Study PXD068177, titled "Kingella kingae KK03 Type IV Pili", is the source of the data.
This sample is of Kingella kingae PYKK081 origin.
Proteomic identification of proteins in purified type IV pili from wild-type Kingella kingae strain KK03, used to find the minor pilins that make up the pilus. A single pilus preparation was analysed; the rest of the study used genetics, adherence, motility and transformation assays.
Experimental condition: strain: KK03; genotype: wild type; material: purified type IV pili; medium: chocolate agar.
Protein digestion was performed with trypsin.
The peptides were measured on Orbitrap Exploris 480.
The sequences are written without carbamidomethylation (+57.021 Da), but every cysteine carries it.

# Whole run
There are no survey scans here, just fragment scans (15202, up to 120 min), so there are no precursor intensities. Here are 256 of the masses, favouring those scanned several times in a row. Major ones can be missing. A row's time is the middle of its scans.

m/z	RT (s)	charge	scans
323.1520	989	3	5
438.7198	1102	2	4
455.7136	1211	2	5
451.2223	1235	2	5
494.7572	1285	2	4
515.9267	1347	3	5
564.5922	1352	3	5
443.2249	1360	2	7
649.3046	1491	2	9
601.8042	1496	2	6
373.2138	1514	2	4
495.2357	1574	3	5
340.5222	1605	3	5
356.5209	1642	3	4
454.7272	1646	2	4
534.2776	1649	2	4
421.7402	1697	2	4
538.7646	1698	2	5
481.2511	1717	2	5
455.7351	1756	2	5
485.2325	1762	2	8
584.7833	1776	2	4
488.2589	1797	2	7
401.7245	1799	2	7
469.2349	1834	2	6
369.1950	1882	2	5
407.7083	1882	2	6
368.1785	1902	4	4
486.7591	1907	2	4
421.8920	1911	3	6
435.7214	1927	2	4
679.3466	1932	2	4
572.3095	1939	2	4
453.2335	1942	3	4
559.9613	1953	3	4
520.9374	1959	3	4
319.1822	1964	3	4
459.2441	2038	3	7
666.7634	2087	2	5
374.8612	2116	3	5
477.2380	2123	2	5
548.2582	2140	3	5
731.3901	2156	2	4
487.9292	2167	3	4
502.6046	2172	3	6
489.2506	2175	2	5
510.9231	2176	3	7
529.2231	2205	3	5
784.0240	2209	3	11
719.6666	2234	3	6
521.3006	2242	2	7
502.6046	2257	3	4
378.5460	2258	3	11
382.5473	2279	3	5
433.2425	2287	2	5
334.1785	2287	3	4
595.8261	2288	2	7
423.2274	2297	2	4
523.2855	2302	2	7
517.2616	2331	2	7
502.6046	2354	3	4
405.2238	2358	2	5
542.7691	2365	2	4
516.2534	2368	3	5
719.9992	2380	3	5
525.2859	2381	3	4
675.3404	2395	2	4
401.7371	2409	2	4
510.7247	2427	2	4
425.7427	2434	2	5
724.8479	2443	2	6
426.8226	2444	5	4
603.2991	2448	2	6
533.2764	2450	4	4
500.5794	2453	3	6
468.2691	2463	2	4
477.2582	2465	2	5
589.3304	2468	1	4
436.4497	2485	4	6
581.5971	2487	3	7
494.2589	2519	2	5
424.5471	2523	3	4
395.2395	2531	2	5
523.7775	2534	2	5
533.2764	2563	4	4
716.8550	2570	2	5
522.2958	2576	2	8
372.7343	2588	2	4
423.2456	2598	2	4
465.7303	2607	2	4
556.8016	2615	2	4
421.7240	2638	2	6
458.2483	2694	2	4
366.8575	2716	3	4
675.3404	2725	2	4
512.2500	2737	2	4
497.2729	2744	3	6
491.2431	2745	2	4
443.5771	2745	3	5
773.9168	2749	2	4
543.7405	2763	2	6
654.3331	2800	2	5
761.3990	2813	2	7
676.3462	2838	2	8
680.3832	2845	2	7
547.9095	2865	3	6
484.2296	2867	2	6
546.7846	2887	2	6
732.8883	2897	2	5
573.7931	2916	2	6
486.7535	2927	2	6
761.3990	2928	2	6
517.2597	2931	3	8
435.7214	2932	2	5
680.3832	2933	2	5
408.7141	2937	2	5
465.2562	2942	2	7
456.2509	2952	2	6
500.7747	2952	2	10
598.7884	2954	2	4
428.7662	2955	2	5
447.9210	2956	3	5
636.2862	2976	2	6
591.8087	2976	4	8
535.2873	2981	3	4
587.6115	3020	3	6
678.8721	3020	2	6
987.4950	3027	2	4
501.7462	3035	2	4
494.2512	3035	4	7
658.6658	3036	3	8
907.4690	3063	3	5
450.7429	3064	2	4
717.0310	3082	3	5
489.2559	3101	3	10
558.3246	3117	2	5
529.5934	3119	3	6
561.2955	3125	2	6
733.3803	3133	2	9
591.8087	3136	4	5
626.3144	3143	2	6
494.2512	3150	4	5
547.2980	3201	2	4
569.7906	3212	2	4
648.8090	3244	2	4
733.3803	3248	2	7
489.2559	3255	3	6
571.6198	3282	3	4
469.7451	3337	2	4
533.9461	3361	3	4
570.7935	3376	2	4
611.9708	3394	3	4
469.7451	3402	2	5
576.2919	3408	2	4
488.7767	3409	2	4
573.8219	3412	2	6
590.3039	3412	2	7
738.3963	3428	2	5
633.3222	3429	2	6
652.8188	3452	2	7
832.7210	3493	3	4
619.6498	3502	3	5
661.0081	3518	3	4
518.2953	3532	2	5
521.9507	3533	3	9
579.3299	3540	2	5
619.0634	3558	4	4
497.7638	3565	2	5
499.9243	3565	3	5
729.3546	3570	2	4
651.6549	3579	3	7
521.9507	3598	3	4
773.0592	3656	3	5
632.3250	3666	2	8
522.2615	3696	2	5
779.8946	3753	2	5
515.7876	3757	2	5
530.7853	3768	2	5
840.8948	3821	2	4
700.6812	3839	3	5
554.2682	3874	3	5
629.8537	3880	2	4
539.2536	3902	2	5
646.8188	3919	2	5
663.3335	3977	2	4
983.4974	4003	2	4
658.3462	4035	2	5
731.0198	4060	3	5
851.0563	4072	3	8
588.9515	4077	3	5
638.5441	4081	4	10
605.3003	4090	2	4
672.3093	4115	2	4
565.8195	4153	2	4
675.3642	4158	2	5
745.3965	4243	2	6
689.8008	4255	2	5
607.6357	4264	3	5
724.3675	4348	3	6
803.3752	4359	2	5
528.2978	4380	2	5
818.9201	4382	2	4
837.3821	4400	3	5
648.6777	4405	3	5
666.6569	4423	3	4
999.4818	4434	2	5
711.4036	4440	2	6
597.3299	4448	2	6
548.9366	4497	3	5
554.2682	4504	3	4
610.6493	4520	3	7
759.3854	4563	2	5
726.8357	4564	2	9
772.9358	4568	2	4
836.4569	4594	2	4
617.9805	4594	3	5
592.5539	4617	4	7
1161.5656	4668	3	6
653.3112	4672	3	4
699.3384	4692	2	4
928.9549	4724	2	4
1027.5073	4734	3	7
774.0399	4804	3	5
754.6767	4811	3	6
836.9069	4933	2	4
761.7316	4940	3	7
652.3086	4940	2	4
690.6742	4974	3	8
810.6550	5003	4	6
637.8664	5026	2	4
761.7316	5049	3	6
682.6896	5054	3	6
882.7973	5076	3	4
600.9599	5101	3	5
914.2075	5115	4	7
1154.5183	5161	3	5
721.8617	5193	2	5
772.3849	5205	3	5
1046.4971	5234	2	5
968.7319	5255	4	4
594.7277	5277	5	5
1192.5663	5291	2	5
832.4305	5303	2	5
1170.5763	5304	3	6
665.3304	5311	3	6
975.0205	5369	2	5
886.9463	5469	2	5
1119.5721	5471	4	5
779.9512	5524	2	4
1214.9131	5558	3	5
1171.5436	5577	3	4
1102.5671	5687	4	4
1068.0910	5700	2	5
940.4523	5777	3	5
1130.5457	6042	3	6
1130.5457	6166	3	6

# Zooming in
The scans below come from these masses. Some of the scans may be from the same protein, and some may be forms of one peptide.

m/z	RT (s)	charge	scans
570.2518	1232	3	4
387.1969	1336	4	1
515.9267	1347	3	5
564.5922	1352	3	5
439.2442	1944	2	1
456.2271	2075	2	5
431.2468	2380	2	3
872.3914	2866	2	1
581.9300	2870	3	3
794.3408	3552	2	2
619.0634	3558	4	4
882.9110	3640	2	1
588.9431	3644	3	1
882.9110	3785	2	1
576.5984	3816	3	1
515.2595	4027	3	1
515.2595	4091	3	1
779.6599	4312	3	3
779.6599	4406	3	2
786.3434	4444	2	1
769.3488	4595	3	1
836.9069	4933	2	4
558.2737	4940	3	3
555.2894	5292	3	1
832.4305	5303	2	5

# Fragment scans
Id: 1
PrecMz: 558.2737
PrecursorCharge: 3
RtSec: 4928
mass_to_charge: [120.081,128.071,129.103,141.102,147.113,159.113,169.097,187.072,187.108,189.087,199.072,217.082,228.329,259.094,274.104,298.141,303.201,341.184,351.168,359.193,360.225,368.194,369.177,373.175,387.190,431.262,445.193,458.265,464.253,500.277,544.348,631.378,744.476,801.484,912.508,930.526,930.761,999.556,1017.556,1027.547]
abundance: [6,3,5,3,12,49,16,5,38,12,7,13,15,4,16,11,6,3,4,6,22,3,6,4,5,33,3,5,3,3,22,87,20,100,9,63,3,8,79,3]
Labelled peaks:
147.113 → y1
187.108 → b2
445.193 → b4
129.103 → y1-H2O
169.097 → b2-H2O
298.141 → b3-H2O
159.113 → a2
120.081 → Imm-F
Likeliest peptide: SVEEIVGSQFSDTFK (about even, 60%)
Probable second peptide in the scan: VSEGLSLAGGVK, 2+, precursor 558.82. Ions: y3 303.201, y4 360.225, b4 373.175, y5 431.262, y6 544.348, y7 631.378, y9 801.484, y10 930.526, y11 1017.556

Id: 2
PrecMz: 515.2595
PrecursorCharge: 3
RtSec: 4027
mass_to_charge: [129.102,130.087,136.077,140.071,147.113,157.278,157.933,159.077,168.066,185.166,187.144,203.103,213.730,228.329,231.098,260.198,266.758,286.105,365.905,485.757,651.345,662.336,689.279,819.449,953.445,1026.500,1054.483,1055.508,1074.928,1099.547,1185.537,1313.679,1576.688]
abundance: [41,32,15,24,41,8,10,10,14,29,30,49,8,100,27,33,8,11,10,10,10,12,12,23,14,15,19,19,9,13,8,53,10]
Labelled peaks:
147.113 → y1
260.198 → y2
651.345 → y5
485.757 → y7^2
1099.547 → y8
1313.679 → y10
231.098 → b2
129.102 → y1-H2O
130.087 → y1-NH3
203.103 → a2
136.077 → Imm-Y
Likeliest peptide: TETLEYRDFELK (almost certain, 99%)

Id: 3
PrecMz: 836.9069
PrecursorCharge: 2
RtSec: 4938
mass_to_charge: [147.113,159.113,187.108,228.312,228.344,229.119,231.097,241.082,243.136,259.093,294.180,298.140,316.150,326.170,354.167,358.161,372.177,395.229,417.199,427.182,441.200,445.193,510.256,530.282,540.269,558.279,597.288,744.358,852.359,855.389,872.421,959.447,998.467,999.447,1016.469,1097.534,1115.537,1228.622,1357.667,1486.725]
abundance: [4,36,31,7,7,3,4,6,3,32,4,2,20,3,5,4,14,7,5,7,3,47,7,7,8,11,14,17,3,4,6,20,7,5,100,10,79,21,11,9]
Labelled peaks:
147.113 → y1
294.180 → y2
395.229 → y3
510.256 → y4
597.288 → y5
744.358 → y6
872.421 → y7
959.447 → y8
1016.469 → y9
1115.537 → y10
1228.622 → y11
1357.667 → y12
187.108 → b2
316.150 → b3
445.193 → b4
558.279 → b5
855.389 → y7-NH3
998.467 → y9-H2O
999.447 → y9-NH3
1097.534 → y10-H2O
298.140 → b3-H2O
427.182 → b4-H2O
540.269 → b5-H2O
159.113 → a2
417.199 → a4
530.282 → a5
229.119 → VE internal
231.097 → EE-CO internal
241.082 → EE-H2O internal
243.136 → EI internal
259.093 → EE internal
354.167 → EEI-H2O internal
358.161 → VEE internal
372.177 → EEI internal
Likeliest peptide: SVEEIVGSQFSDTFK (almost certain, 99%)

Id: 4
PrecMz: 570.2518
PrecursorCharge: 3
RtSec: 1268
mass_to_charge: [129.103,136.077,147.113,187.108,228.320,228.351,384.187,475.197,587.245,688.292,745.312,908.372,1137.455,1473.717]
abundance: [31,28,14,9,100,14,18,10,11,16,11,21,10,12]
Labelled peaks:
147.113 → y1
745.312 → y7
908.372 → y8
587.245 → b6
688.292 → b7
129.103 → y1-H2O
136.077 → Imm-Y
Likeliest peptide: KGDGNDTLYDSHGSDK (highly likely, 90%)

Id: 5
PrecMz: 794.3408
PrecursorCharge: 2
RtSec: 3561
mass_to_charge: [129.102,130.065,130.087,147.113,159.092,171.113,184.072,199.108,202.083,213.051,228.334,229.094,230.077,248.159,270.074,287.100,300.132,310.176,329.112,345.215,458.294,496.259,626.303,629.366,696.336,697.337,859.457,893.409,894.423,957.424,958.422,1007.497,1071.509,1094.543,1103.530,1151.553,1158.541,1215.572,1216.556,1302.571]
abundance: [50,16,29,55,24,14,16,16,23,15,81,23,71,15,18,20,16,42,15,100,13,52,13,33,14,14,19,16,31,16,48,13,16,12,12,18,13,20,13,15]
Labelled peaks:
147.113 → y1
310.176 → y2
496.259 → y3
696.336 → y5
957.424 → y7
230.077 → b2
287.100 → b3
129.102 → y1-H2O
130.087 → y1-NH3
213.051 → b2-NH3
270.074 → b3-NH3
202.083 → a2
159.092 → Imm-W
Likeliest peptide: NDGSGSINM(ox)AEWYK (almost certain, 99%)

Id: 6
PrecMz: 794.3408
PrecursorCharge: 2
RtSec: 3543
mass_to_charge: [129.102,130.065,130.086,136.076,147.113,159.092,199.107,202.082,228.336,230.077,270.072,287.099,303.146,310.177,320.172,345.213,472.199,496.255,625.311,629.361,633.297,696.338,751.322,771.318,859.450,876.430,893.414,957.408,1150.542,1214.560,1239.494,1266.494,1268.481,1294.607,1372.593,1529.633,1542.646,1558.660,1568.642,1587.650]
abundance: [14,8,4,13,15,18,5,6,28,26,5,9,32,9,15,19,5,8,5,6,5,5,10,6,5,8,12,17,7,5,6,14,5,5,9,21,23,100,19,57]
The same precursor as scan 5 and at about the same time. Shared peaks include that scan's b2, b3, y1, y2, y3, y5 and y7.
Labelled peaks:
147.113 → y1
310.177 → y2
496.255 → y3
696.338 → y5
957.408 → y7
1214.560 → y10
230.077 → b2
287.099 → b3
129.102 → y1-H2O
130.086 → y1-NH3
893.414 → y7-CH4SO
1294.607 → y12-CH4SO
270.072 → b3-NH3
202.082 → a2
136.076 → Imm-Y
159.092 → Imm-W
Likeliest peptide: NDGSGSINM(ox)AEWYK (almost certain, 99%)

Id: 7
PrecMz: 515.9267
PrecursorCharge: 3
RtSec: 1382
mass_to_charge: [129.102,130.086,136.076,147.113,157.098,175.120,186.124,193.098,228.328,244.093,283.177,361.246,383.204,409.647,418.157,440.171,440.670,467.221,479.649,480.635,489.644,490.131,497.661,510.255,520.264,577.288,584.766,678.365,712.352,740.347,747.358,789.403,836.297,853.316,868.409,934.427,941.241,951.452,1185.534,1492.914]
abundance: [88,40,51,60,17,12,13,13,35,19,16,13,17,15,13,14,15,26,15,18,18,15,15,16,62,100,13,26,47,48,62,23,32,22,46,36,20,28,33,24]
Labelled peaks:
147.113 → y1
361.246 → y3
678.365 → y6
383.204 → b3
520.264 → b4
577.288 → b5
740.347 → b6
868.409 → b7
1185.534 → b10
129.102 → y1-H2O
130.086 → y1-NH3
789.403 → y7-NH3
951.452 → b8-H2O
712.352 → a6
510.255 → precursor-NH3^3
136.076 → Imm-Y
Likeliest peptide: RPEHGYQTTDTLK (almost certain, 99%)

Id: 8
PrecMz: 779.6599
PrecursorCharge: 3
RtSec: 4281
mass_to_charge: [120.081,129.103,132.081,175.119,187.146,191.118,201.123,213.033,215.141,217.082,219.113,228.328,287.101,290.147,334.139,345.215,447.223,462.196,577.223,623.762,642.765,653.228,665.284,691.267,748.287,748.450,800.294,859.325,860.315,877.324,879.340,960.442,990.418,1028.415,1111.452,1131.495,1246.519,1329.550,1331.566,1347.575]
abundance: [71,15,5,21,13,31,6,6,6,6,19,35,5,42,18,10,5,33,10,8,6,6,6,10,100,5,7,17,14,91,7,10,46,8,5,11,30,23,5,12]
Labelled peaks:
175.119 → y1
290.147 → y2
462.196 → y4
577.223 → y5
691.267 → y6
748.287 → y7
877.324 → y8
990.418 → y9
219.113 → b2
334.139 → b3
447.223 → b4
1131.495 → b11
1246.519 → b12
623.762 → b12^2
1347.575 → b13
859.325 → y8-H2O
860.315 → y8-NH3
1329.550 → b13-H2O
665.284 → b13-H2O^2
191.118 → a2
187.146 → TL-CO internal
215.141 → TL internal
217.082 → DT internal
287.101 → DGN internal
120.081 → Imm-F
Likeliest peptide: FADIFHGGDGNDTLEGNDGDDR (almost certain, 99%)

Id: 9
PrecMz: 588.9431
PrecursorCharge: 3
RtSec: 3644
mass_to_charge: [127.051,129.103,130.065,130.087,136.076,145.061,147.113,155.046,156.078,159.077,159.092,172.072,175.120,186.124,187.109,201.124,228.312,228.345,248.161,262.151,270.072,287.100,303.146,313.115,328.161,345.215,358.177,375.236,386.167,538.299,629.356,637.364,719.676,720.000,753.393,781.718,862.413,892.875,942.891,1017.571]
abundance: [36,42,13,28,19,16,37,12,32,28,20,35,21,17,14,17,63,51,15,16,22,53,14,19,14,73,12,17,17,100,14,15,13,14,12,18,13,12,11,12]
Labelled peaks:
175.120 → y1
262.151 → y2
375.236 → y3
538.299 → y4
637.364 → y5
172.072 → b2
287.100 → b3
386.167 → b4
155.046 → b2-NH3
270.072 → b3-NH3
136.076 → Imm-Y
Likeliest peptide: GNDVINGGDGNDVYISR (almost certain, 99%)

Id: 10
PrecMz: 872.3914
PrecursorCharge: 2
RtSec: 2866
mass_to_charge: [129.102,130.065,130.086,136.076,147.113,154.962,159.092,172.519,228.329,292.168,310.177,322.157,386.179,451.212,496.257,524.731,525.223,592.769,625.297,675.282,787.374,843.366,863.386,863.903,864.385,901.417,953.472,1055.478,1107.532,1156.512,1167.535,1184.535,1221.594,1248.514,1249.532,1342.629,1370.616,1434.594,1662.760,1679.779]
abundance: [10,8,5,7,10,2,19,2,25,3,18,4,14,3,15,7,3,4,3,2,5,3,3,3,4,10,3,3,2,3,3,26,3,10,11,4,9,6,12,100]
Compared with scan 5, the neutral mass is about 156.10 Da heavier. Shared peaks include scan 5's y1, y2 and y3. Shifted by that mass: that scan's b2 to 386.179 (b3 here).
Labelled peaks:
147.113 → y1
310.177 → y2
496.257 → y3
625.297 → y4
843.366 → y6
386.179 → b3
787.374 → b8
901.417 → b9
451.212 → b9^2
524.731 → b10^2
1248.514 → b12
1434.594 → b13
129.102 → y1-H2O
130.086 → y1-NH3
292.168 → y2-H2O
1184.535 → b12-CH4SO
1370.616 → b13-CH4SO
863.386 → precursor-H2O^2
136.076 → Imm-Y
159.092 → Imm-W
Likeliest peptide: RNDGSGSINM(ox)AEWYK (almost certain, 99%)

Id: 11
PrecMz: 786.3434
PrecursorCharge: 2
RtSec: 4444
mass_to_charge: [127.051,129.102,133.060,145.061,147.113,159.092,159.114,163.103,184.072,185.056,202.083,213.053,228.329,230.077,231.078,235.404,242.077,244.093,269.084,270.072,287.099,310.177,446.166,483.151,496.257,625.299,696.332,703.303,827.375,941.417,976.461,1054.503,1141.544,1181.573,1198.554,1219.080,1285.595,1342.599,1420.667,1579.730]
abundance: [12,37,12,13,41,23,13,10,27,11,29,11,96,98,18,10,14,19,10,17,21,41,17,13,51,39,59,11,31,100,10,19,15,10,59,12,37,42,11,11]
Relative to scan 5, this peptide measures about 15.99 Da lighter. The peaks in common include that scan's b2, b3, y1, y2, y3 and y5. Shifted by that mass: scan 5's y7 to 941.417.
Labelled peaks:
147.113 → y1
310.177 → y2
496.257 → y3
625.299 → y4
696.332 → y5
827.375 → y6
941.417 → y7
1054.503 → y8
1141.544 → y9
1198.554 → y10
1285.595 → y11
1342.599 → y12
230.077 → b2
287.099 → b3
129.102 → y1-H2O
213.053 → b2-NH3
269.084 → b3-H2O
270.072 → b3-NH3
202.083 → a2
127.051 → GS-H2O internal
145.061 → GS internal
159.092 → Imm-W
Likeliest peptide: NDGSGSINMAEWYK (almost certain, 99%)

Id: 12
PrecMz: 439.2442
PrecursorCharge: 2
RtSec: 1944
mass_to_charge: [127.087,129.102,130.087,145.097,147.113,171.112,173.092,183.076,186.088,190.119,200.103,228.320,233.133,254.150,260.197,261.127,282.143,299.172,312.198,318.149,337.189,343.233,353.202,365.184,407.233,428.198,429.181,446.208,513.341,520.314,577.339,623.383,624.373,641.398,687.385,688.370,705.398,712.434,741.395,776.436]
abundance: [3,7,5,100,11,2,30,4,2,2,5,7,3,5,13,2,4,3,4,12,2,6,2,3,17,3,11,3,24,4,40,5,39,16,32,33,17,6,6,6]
Labelled peaks:
147.113 → y1
260.197 → y2
407.233 → y3
520.314 → y4
577.339 → y5
705.398 → y6
353.202 → y6^2
776.436 → y7
173.092 → b2
129.102 → y1-H2O
130.087 → y1-NH3
343.233 → y3-CH4SO
513.341 → y5-CH4SO
641.398 → y6-CH4SO
688.370 → y6-NH3
712.434 → y7-CH4SO
145.097 → a2
171.112 → GI internal
186.088 → QG internal
200.103 → AQ internal
233.133 → IM(ox)-CO internal
261.127 → IM(ox) internal
299.172 → QGI internal
318.149 → GIM(ox) internal
446.208 → QGIM(ox) internal
Likeliest peptide: TAQGIM(ox)IK (almost certain, 99%)

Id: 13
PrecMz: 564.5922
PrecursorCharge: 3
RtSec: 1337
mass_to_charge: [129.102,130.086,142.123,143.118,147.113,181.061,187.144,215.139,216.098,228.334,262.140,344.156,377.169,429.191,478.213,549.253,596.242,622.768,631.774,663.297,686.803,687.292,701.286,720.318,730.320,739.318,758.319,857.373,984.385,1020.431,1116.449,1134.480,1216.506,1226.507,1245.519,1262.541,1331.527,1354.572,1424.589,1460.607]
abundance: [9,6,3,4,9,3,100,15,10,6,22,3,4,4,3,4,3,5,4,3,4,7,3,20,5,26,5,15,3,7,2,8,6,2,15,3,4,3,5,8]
Labelled peaks:
147.113 → y1
262.140 → y2
377.169 → y3
478.213 → y4
549.253 → y5
663.297 → y6
720.318 → y7
857.373 → y8
429.191 → y8^2
1020.431 → y9
1134.480 → y10
1262.541 → y11
631.774 → y11^2
739.318 → y13^2
215.139 → b2
129.102 → y1-H2O
130.086 → y1-NH3
1245.519 → y11-NH3
622.768 → y11-H2O^2
686.803 → y12-H2O^2
687.292 → y12-NH3^2
1460.607 → y13-NH3
730.320 → y13-H2O^2
187.144 → a2
216.098 → SQ internal
344.156 → SQQ internal
Likeliest peptide: TLSQQNYHGNATDDK (almost certain, 99%)

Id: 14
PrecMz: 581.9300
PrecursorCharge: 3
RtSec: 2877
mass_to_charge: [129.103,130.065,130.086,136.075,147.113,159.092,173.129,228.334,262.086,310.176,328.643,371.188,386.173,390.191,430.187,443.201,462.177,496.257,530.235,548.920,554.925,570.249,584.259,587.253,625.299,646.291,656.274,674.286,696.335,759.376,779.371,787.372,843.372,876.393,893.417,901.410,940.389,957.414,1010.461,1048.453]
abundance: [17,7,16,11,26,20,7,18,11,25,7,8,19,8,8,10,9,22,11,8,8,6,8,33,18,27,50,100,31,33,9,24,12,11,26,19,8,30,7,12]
The same neutral mass as scan 10, at another charge and at about the same time. Shared peaks include that scan's b8, b9, y1, y2, y3, y4 and y6.
Labelled peaks:
147.113 → y1
310.176 → y2
496.257 → y3
625.299 → y4
696.335 → y5
843.372 → y6
957.414 → y7
443.201 → b4
530.235 → b5
587.253 → b6
674.286 → b7
787.372 → b8
901.410 → b9
1048.453 → b10
129.103 → y1-H2O
130.086 → y1-NH3
779.371 → y6-CH4SO
893.417 → y7-CH4SO
940.389 → y7-NH3
656.274 → b7-H2O
328.643 → b7-H2O^2
646.291 → a7
759.376 → a8
262.086 → NM(ox) internal
136.075 → Imm-Y
159.092 → Imm-W
Likeliest peptide: RNDGSGSINM(ox)AEWYK (almost certain, 99%)

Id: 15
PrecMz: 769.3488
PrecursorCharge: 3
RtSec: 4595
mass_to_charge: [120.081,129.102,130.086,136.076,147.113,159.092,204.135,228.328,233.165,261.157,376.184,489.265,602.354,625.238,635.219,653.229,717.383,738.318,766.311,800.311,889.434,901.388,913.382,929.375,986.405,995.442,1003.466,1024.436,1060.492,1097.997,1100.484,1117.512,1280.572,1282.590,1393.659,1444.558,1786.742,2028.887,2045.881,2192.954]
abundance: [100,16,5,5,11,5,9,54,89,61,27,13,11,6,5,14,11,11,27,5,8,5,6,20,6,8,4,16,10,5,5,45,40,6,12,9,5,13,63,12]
Labelled peaks:
147.113 → y1
204.135 → y2
376.184 → y4
489.265 → y5
602.354 → y6
717.383 → y7
889.434 → y9
1003.466 → y10
1060.492 → y11
1117.512 → y12
1280.572 → y13
1393.659 → y14
2192.954 → y22
261.157 → b2
913.382 → b9
2045.881 → b20
129.102 → y1-H2O
130.086 → y1-NH3
1100.484 → y12-NH3
986.405 → y20-NH3^2
2028.887 → b20-NH3
233.165 → a2
120.081 → Imm-F
136.076 → Imm-Y
Likeliest peptide: LFGGNGDDHLYGGNGDDLLDGGK (almost certain, 99%)

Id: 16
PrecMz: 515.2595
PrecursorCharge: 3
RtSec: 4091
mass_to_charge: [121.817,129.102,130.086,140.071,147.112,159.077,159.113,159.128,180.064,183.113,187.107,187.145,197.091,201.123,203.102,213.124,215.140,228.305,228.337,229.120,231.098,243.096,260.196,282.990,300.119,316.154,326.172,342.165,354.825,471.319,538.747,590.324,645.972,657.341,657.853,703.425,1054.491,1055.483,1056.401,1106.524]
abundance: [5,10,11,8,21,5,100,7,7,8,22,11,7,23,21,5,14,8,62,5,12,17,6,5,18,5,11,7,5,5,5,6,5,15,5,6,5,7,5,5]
The same precursor as scan 2. Shared peaks include that scan's b2, y1 and y2.
Labelled peaks:
147.112 → y1
260.196 → y2
326.172 → y5^2
657.341 → y10^2
231.098 → b2
129.102 → y1-H2O
130.086 → y1-NH3
203.102 → a2
Likeliest peptide: TETLEYRDFELK (highly likely, 90%)

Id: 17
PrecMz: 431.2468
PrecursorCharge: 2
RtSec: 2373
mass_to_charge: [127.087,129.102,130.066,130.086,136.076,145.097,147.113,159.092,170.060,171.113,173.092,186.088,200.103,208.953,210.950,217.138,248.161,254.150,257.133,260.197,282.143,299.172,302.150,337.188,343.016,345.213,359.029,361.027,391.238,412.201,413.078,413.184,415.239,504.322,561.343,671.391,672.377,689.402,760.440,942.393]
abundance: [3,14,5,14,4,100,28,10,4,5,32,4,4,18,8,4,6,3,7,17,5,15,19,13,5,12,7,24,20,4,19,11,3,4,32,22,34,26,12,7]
Against scan 12, this peptide measures about 15.99 Da lighter. The peaks in common include scan 12's b2, y1 and y2. Shifted by that mass: that scan's y3 to 391.238, y4 to 504.322, y5 to 561.343, y6 to 689.402, y7 to 760.440.
Labelled peaks:
147.113 → y1
260.197 → y2
391.238 → y3
504.322 → y4
561.343 → y5
689.402 → y6
760.440 → y7
173.092 → b2
129.102 → y1-H2O
130.086 → y1-NH3
672.377 → y6-NH3
145.097 → a2
171.113 → GI internal
186.088 → QG internal
200.103 → AQ internal
299.172 → QGI internal
415.239 → GIMI internal
Likeliest peptide: TAQGIMIK (almost certain, 99%)

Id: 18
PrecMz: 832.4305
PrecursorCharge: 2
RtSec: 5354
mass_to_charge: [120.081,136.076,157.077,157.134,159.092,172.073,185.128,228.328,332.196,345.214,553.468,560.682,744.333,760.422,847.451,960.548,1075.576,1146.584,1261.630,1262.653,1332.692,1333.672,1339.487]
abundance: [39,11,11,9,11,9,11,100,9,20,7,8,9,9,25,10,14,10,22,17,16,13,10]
Labelled peaks:
760.422 → y6
847.451 → y7
960.548 → y8
1075.576 → y9
1261.630 → y11
185.128 → b2
332.196 → b3
1146.584 → b11
157.134 → a2
120.081 → Imm-F
Likeliest peptide: LAFADADLSELTIER (almost certain, 99%)

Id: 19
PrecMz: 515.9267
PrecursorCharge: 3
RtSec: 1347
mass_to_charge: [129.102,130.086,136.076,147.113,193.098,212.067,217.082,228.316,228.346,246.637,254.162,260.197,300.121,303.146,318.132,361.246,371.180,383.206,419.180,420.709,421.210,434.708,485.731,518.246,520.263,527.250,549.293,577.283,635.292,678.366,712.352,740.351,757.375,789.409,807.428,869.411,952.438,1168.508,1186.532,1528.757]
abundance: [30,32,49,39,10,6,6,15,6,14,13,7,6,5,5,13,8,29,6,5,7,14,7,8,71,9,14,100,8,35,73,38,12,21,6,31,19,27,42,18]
Same precursor as scan 7. Shared peaks include scan 7's b3, b4, b5, b6, y1, y3 and y6.
Labelled peaks:
147.113 → y1
260.197 → y2
361.246 → y3
678.366 → y6
254.162 → b2
383.206 → b3
520.263 → b4
577.283 → b5
740.351 → b6
434.708 → b7^2
129.102 → y1-H2O
130.086 → y1-NH3
789.409 → y7-NH3
952.438 → b8-NH3
1168.508 → b10-NH3
549.293 → a5
712.352 → a6
217.082 → TD internal
300.121 → TTD-H2O internal
318.132 → TTD internal
419.180 → TTDT internal
136.076 → Imm-Y
Likeliest peptide: RPEHGYQTTDTLK (almost certain, 99%)

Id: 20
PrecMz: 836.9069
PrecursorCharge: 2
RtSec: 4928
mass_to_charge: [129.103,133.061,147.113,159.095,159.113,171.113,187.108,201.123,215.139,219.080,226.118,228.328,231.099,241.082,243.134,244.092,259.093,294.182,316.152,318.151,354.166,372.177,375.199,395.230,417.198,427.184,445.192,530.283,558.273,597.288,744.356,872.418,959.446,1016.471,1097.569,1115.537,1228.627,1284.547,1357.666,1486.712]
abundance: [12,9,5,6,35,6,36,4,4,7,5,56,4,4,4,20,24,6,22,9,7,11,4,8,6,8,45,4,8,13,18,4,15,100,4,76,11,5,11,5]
The same precursor as scan 3 and at about the same time. The peaks in common include that scan's y5, y6, y7, y8, y9, y10, y11 and y12.
Labelled peaks:
147.113 → y1
294.182 → y2
395.230 → y3
597.288 → y5
744.356 → y6
872.418 → y7
959.446 → y8
1016.471 → y9
1115.537 → y10
1228.627 → y11
1357.666 → y12
1486.712 → y13
187.108 → b2
316.152 → b3
445.192 → b4
558.273 → b5
129.103 → y1-H2O
427.184 → b4-H2O
159.113 → a2
417.198 → a4
530.283 → a5
215.139 → EI-CO internal
231.099 → EE-CO internal
241.082 → EE-H2O internal
243.134 → EI internal
259.093 → EE internal
354.166 → EEI-H2O internal
372.177 → EEI internal
Likeliest peptide: SVEEIVGSQFSDTFK (almost certain, 99%)

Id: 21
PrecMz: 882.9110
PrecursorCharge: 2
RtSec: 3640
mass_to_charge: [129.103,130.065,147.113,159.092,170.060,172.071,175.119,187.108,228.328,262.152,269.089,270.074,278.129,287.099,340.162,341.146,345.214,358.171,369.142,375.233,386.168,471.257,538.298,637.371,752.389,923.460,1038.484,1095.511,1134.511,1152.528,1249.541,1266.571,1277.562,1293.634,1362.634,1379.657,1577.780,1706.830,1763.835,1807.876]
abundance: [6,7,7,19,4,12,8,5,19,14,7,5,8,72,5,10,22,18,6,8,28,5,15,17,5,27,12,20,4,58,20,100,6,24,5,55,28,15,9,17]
Same neutral mass as scan 9, in a different charge state and at about the same time. The peaks in common include that scan's b2, b3, b4, y1, y2, y3, y4 and y5.
Labelled peaks:
175.119 → y1
262.152 → y2
375.233 → y3
538.298 → y4
637.371 → y5
752.389 → y6
923.460 → y8
1038.484 → y9
1095.511 → y10
1152.528 → y11
1266.571 → y12
1379.657 → y13
172.071 → b2
287.099 → b3
386.168 → b4
1134.511 → y11-H2O
1249.541 → y12-NH3
1362.634 → y13-NH3
269.089 → b3-H2O
270.074 → b3-NH3
369.142 → b4-NH3
358.171 → a4
Likeliest peptide: GNDVINGGDGNDVYISR (almost certain, 99%)

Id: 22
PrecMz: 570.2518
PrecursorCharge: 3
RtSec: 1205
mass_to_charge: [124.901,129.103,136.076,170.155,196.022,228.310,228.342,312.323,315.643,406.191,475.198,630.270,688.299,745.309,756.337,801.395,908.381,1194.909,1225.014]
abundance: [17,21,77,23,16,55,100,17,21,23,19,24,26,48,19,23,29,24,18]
The same precursor as scan 4. Shared peaks include that scan's b7, y7 and y8.
Labelled peaks:
406.191 → y4
315.643 → y6^2
745.309 → y7
908.381 → y8
688.299 → b7
129.103 → y1-H2O
136.076 → Imm-Y
Likeliest peptide: KGDGNDTLYDSHGSDK (highly likely, 90%)

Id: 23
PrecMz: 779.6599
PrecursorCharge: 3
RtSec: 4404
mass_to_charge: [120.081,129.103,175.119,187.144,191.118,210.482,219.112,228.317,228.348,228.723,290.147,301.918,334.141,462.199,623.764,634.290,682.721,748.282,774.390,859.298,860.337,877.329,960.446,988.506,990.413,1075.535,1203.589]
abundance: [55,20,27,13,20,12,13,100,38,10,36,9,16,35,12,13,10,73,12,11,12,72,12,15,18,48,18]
Same precursor as scan 8, but 2 min later. Shared peaks include that scan's b3, b12^2, y1, y2, y4, y7, y8 and y9.
Labelled peaks:
175.119 → y1
290.147 → y2
462.199 → y4
748.282 → y7
877.329 → y8
990.413 → y9
219.112 → b2
334.141 → b3
623.764 → b12^2
191.118 → a2
120.081 → Imm-F
Likeliest peptide: FADIFHGGDGNDTLEGNDGDDR (highly likely, 90%)

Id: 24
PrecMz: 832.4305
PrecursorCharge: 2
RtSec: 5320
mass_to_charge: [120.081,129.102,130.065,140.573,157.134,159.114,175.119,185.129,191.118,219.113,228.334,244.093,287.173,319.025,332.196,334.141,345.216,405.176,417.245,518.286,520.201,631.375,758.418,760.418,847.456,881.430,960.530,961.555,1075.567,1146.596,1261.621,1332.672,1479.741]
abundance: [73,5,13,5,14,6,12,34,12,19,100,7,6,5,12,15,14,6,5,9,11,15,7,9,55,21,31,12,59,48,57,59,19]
Same precursor as scan 18. Shared peaks include scan 18's b2, b3, y6, y7, y8, y9 and y11.
Labelled peaks:
175.119 → y1
417.245 → y3
518.286 → y4
631.375 → y5
760.418 → y6
847.456 → y7
960.530 → y8
1075.567 → y9
1146.596 → y10
1261.621 → y11
1332.672 → y12
1479.741 → y13
185.129 → b2
332.196 → b3
157.134 → a2
191.118 → AF-CO internal
219.113 → AF internal
334.141 → FAD internal
405.176 → AFAD internal
120.081 → Imm-F
Likeliest peptide: LAFADADLSELTIER (almost certain, 99%)

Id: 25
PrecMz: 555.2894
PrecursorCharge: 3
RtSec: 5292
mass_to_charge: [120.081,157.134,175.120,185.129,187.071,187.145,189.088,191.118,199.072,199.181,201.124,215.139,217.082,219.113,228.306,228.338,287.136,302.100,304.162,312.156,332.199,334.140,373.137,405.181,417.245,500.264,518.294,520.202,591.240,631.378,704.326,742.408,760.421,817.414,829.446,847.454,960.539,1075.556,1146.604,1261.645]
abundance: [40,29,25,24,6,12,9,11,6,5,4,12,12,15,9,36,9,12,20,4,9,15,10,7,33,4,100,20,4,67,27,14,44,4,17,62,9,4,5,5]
The same neutral mass as scan 18, in a different charge state. Shared peaks include scan 18's b2, b3, y6, y7, y8 and y9.
Labelled peaks:
175.120 → y1
304.162 → y2
417.245 → y3
518.294 → y4
631.378 → y5
760.421 → y6
847.454 → y7
960.539 → y8
1075.556 → y9
1146.604 → y10
185.129 → b2
332.199 → b3
704.326 → b7
817.414 → b8
287.136 → y2-NH3
742.408 → y6-H2O
829.446 → y7-H2O
157.134 → a2
187.071 → AD internal
187.145 → LT-CO internal
189.088 → SE-CO internal
191.118 → AF-CO internal
199.072 → SE-H2O internal
201.124 → LS internal
215.139 → LT internal
217.082 → SE internal
219.113 → AF internal
302.100 → DAD internal
334.140 → FAD internal
373.137 → ADAD internal
405.181 → AFAD internal
120.081 → Imm-F
Likeliest peptide: LAFADADLSELTIER (almost certain, 99%)

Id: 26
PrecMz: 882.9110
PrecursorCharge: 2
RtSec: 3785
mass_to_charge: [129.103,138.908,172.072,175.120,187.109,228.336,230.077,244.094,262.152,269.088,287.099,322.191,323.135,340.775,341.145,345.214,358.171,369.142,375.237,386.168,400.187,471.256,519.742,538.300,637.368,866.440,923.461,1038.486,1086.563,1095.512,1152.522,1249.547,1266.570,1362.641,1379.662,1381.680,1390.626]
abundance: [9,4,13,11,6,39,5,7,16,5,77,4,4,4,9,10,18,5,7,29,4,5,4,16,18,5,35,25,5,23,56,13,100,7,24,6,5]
Same precursor as scan 21, but 2 min later. Recurring here: scan 21's y4, y5, y8, y9, y10, y11, y12 and y13.
Labelled peaks:
175.120 → y1
262.152 → y2
375.237 → y3
538.300 → y4
637.368 → y5
866.440 → y7
923.461 → y8
1038.486 → y9
519.742 → y9^2
1095.512 → y10
1152.522 → y11
1266.570 → y12
1379.662 → y13
172.072 → b2
287.099 → b3
386.168 → b4
1249.547 → y12-NH3
1362.641 → y13-NH3
269.088 → b3-H2O
369.142 → b4-NH3
358.171 → a4
230.077 → ND internal
Likeliest peptide: GNDVINGGDGNDVYISR (almost certain, 99%)

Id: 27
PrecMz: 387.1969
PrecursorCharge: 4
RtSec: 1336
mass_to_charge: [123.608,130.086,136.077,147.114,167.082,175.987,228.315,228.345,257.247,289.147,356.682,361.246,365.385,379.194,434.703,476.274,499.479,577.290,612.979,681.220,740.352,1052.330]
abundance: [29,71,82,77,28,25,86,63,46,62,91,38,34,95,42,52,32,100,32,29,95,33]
Same neutral mass as scan 7, at another charge. Recurring here: scan 7's b5, b6, y1 and y3.
Labelled peaks:
147.114 → y1
361.246 → y3
476.274 → y4
577.290 → b5
289.147 → b5^2
740.352 → b6
130.086 → y1-NH3
136.077 → Imm-Y
Likeliest peptide: RPEHGYQTTDTLK (almost certain, 99%)

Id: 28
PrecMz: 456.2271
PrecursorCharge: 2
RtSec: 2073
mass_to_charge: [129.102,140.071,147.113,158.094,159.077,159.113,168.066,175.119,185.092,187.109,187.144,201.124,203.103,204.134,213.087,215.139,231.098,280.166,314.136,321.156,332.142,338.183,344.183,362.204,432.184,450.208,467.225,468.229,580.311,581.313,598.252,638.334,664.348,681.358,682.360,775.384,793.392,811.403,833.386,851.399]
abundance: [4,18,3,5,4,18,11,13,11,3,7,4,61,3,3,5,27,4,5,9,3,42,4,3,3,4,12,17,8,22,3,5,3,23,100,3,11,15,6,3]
Compared with scan 2, the neutral mass is about 632.32 Da lighter. Recurring here: that scan's b2. Shifted by that mass: that scan's y8 to 467.225 (y3 here), y10 to 681.358 (y5 here).
Labelled peaks:
175.119 → y1
338.183 → y2
467.225 → y3
580.311 → y4
681.358 → y5
231.098 → b2
332.142 → b3
158.094 → y1-NH3
321.156 → y2-NH3
213.087 → b2-H2O
314.136 → b3-H2O
203.103 → a2
187.144 → TL-CO internal
215.139 → TL internal
344.183 → ETL internal
Likeliest peptide: TETLEYR (almost certain, 99%)

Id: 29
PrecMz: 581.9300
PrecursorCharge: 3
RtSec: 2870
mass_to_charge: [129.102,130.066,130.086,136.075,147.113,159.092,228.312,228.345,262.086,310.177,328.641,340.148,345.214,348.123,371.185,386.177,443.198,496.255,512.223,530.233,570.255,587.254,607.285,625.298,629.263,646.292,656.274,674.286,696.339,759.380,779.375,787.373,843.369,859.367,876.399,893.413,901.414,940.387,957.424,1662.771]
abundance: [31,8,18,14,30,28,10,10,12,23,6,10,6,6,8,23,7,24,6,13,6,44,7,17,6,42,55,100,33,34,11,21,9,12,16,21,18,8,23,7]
The same precursor as scan 14 and at about the same time. Shared peaks include that scan's b9, y1, y2, y3, y4, y5, y6 and y7.
Labelled peaks:
147.113 → y1
310.177 → y2
496.255 → y3
625.298 → y4
696.339 → y5
843.369 → y6
957.424 → y7
386.177 → b3
443.198 → b4
530.233 → b5
587.254 → b6
674.286 → b7
787.373 → b8
901.414 → b9
129.102 → y1-H2O
130.086 → y1-NH3
607.285 → y4-H2O
779.375 → y6-CH4SO
893.413 → y7-CH4SO
940.387 → y7-NH3
512.223 → b5-H2O
656.274 → b7-H2O
328.641 → b7-H2O^2
646.292 → a7
759.380 → a8
262.086 → NM(ox) internal
348.123 → M(ox)AE internal
136.075 → Imm-Y
159.092 → Imm-W
Likeliest peptide: RNDGSGSINM(ox)AEWYK (almost certain, 99%)

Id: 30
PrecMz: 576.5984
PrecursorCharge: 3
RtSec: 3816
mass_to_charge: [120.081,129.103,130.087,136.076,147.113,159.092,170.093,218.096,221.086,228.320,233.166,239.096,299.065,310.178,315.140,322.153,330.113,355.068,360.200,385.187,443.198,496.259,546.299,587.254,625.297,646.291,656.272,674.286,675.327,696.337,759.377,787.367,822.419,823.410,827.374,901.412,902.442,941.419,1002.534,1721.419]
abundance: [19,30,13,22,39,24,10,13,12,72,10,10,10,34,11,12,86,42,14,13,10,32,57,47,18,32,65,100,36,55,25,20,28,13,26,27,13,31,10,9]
Compared with scan 14, this peptide measures about 15.99 Da lighter. The peaks in common include scan 14's b7, b8, b9, y1, y2, y3, y4 and y5. Shifted by that mass: that scan's y6 to 827.374, y7 to 941.419.
Labelled peaks:
147.113 → y1
310.178 → y2
496.259 → y3
625.297 → y4
696.337 → y5
827.374 → y6
941.419 → y7
443.198 → b4
587.254 → b6
674.286 → b7
787.367 → b8
901.412 → b9
129.103 → y1-H2O
130.087 → y1-NH3
656.272 → b7-H2O
385.187 → b8-H2O^2
646.291 → a7
759.377 → a8
136.076 → Imm-Y
159.092 → Imm-W
Likeliest peptide: RNDGSGSINMAEWYK (almost certain, 99%)

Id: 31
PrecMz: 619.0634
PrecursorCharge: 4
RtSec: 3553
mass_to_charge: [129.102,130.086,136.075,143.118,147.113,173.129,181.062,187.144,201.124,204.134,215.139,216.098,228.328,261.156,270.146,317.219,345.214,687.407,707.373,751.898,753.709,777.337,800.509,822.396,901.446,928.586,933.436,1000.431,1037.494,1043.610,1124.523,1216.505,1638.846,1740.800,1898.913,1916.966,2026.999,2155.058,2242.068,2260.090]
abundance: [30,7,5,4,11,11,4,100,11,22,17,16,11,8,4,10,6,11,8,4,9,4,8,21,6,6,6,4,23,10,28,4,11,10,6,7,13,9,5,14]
Compared with scan 13, this peptide measures about 781.47 Da heavier. Shared peaks include that scan's b2 and y1. Moved by the same mass: scan 13's y2 to 1043.610 (y9 here), y8 to 1638.846 (y15 here).
Labelled peaks:
147.113 → y1
204.134 → y2
317.219 → y3
687.407 → y6
928.586 → y8
1043.610 → y9
1638.846 → y15
753.709 → y20^3
215.139 → b2
129.102 → y1-H2O
130.086 → y1-NH3
1898.913 → y17-NH3
2026.999 → y18-NH3
2155.058 → y19-NH3
2242.068 → y20-NH3
187.144 → a2
173.129 → LS-CO internal
201.124 → LS internal
216.098 → SQ internal
136.075 → Imm-Y
Likeliest peptide: TLSQQNYHGNATDDKIEQIIGK (highly likely, 90%)

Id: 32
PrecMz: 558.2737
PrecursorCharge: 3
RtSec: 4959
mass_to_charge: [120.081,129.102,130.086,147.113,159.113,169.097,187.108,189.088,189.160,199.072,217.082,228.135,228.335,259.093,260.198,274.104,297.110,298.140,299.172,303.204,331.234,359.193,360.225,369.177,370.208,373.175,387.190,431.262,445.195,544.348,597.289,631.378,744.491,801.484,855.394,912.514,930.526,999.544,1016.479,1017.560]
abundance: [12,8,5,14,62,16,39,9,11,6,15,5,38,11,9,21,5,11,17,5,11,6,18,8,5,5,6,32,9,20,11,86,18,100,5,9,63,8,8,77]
The same neutral mass as scan 3, at another charge and at about the same time. Recurring here: that scan's b2, b4, y1, y5 and y9.
Labelled peaks:
147.113 → y1
597.289 → y5
1016.479 → y9
187.108 → b2
445.195 → b4
129.102 → y1-H2O
130.086 → y1-NH3
855.394 → y7-NH3
169.097 → b2-H2O
298.140 → b3-H2O
159.113 → a2
120.081 → Imm-F
Likeliest peptide: SVEEIVGSQFSDTFK (highly likely, 90%)
Probable second peptide in the scan: VSEGLSLAGGVK, 2+, precursor 558.82. Ions: y3 303.204, y4 360.225, b4 373.175, y5 431.262, y6 544.348, y7 631.378, y9 801.484, y10 930.526, y11 1017.560

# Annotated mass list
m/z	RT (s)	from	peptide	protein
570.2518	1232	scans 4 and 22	KGDGNDTLYDSHGSDK	rtxA
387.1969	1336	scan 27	RPEHGYQTTDTLK	rtxA
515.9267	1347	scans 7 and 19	RPEHGYQTTDTLK	rtxA
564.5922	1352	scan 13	TLSQQNYHGNATDDK	rtxA
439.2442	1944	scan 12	TAQGIM(ox)IK	rtxA
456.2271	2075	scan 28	TETLEYR	rtxA
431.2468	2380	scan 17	TAQGIMIK	rtxA
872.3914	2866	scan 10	RNDGSGSINM(ox)AEWYK	rtxA
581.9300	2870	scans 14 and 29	RNDGSGSINM(ox)AEWYK	rtxA
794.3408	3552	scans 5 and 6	NDGSGSINM(ox)AEWYK	rtxA
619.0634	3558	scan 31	TLSQQNYHGNATDDKIEQIIGK	rtxA
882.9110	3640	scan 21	GNDVINGGDGNDVYISR	rtxA
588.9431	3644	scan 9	GNDVINGGDGNDVYISR	rtxA
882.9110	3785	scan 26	GNDVINGGDGNDVYISR	rtxA
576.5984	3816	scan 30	RNDGSGSINMAEWYK	rtxA
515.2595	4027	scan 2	TETLEYRDFELK	rtxA
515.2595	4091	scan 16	TETLEYRDFELK	rtxA
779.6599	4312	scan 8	FADIFHGGDGNDTLEGNDGDDR	rtxA
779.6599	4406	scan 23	FADIFHGGDGNDTLEGNDGDDR	rtxA
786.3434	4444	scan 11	NDGSGSINMAEWYK	rtxA
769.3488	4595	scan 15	LFGGNGDDHLYGGNGDDLLDGGK	rtxA
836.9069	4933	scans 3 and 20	SVEEIVGSQFSDTFK	rtxA
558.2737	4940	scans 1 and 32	SVEEIVGSQFSDTFK	rtxA
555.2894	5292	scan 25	LAFADADLSELTIER	rtxA
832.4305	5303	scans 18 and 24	LAFADADLSELTIER	rtxA

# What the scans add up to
- Scans 2, 3, 4, 5, 6, 7, 8, 9, 10, 11, 12, 13, 14, 15, 16, 17, 18, 19, 20, 21, 22, 23, 24, 25, 26, 27, 28, 29, 30, 31 and 32: 14 peptides of Cytolysin RtxA (rtxA, A1YKW7). These scans cover residues 691-730 and 734-871 of its 956 residues. Scan 1 may belong here too.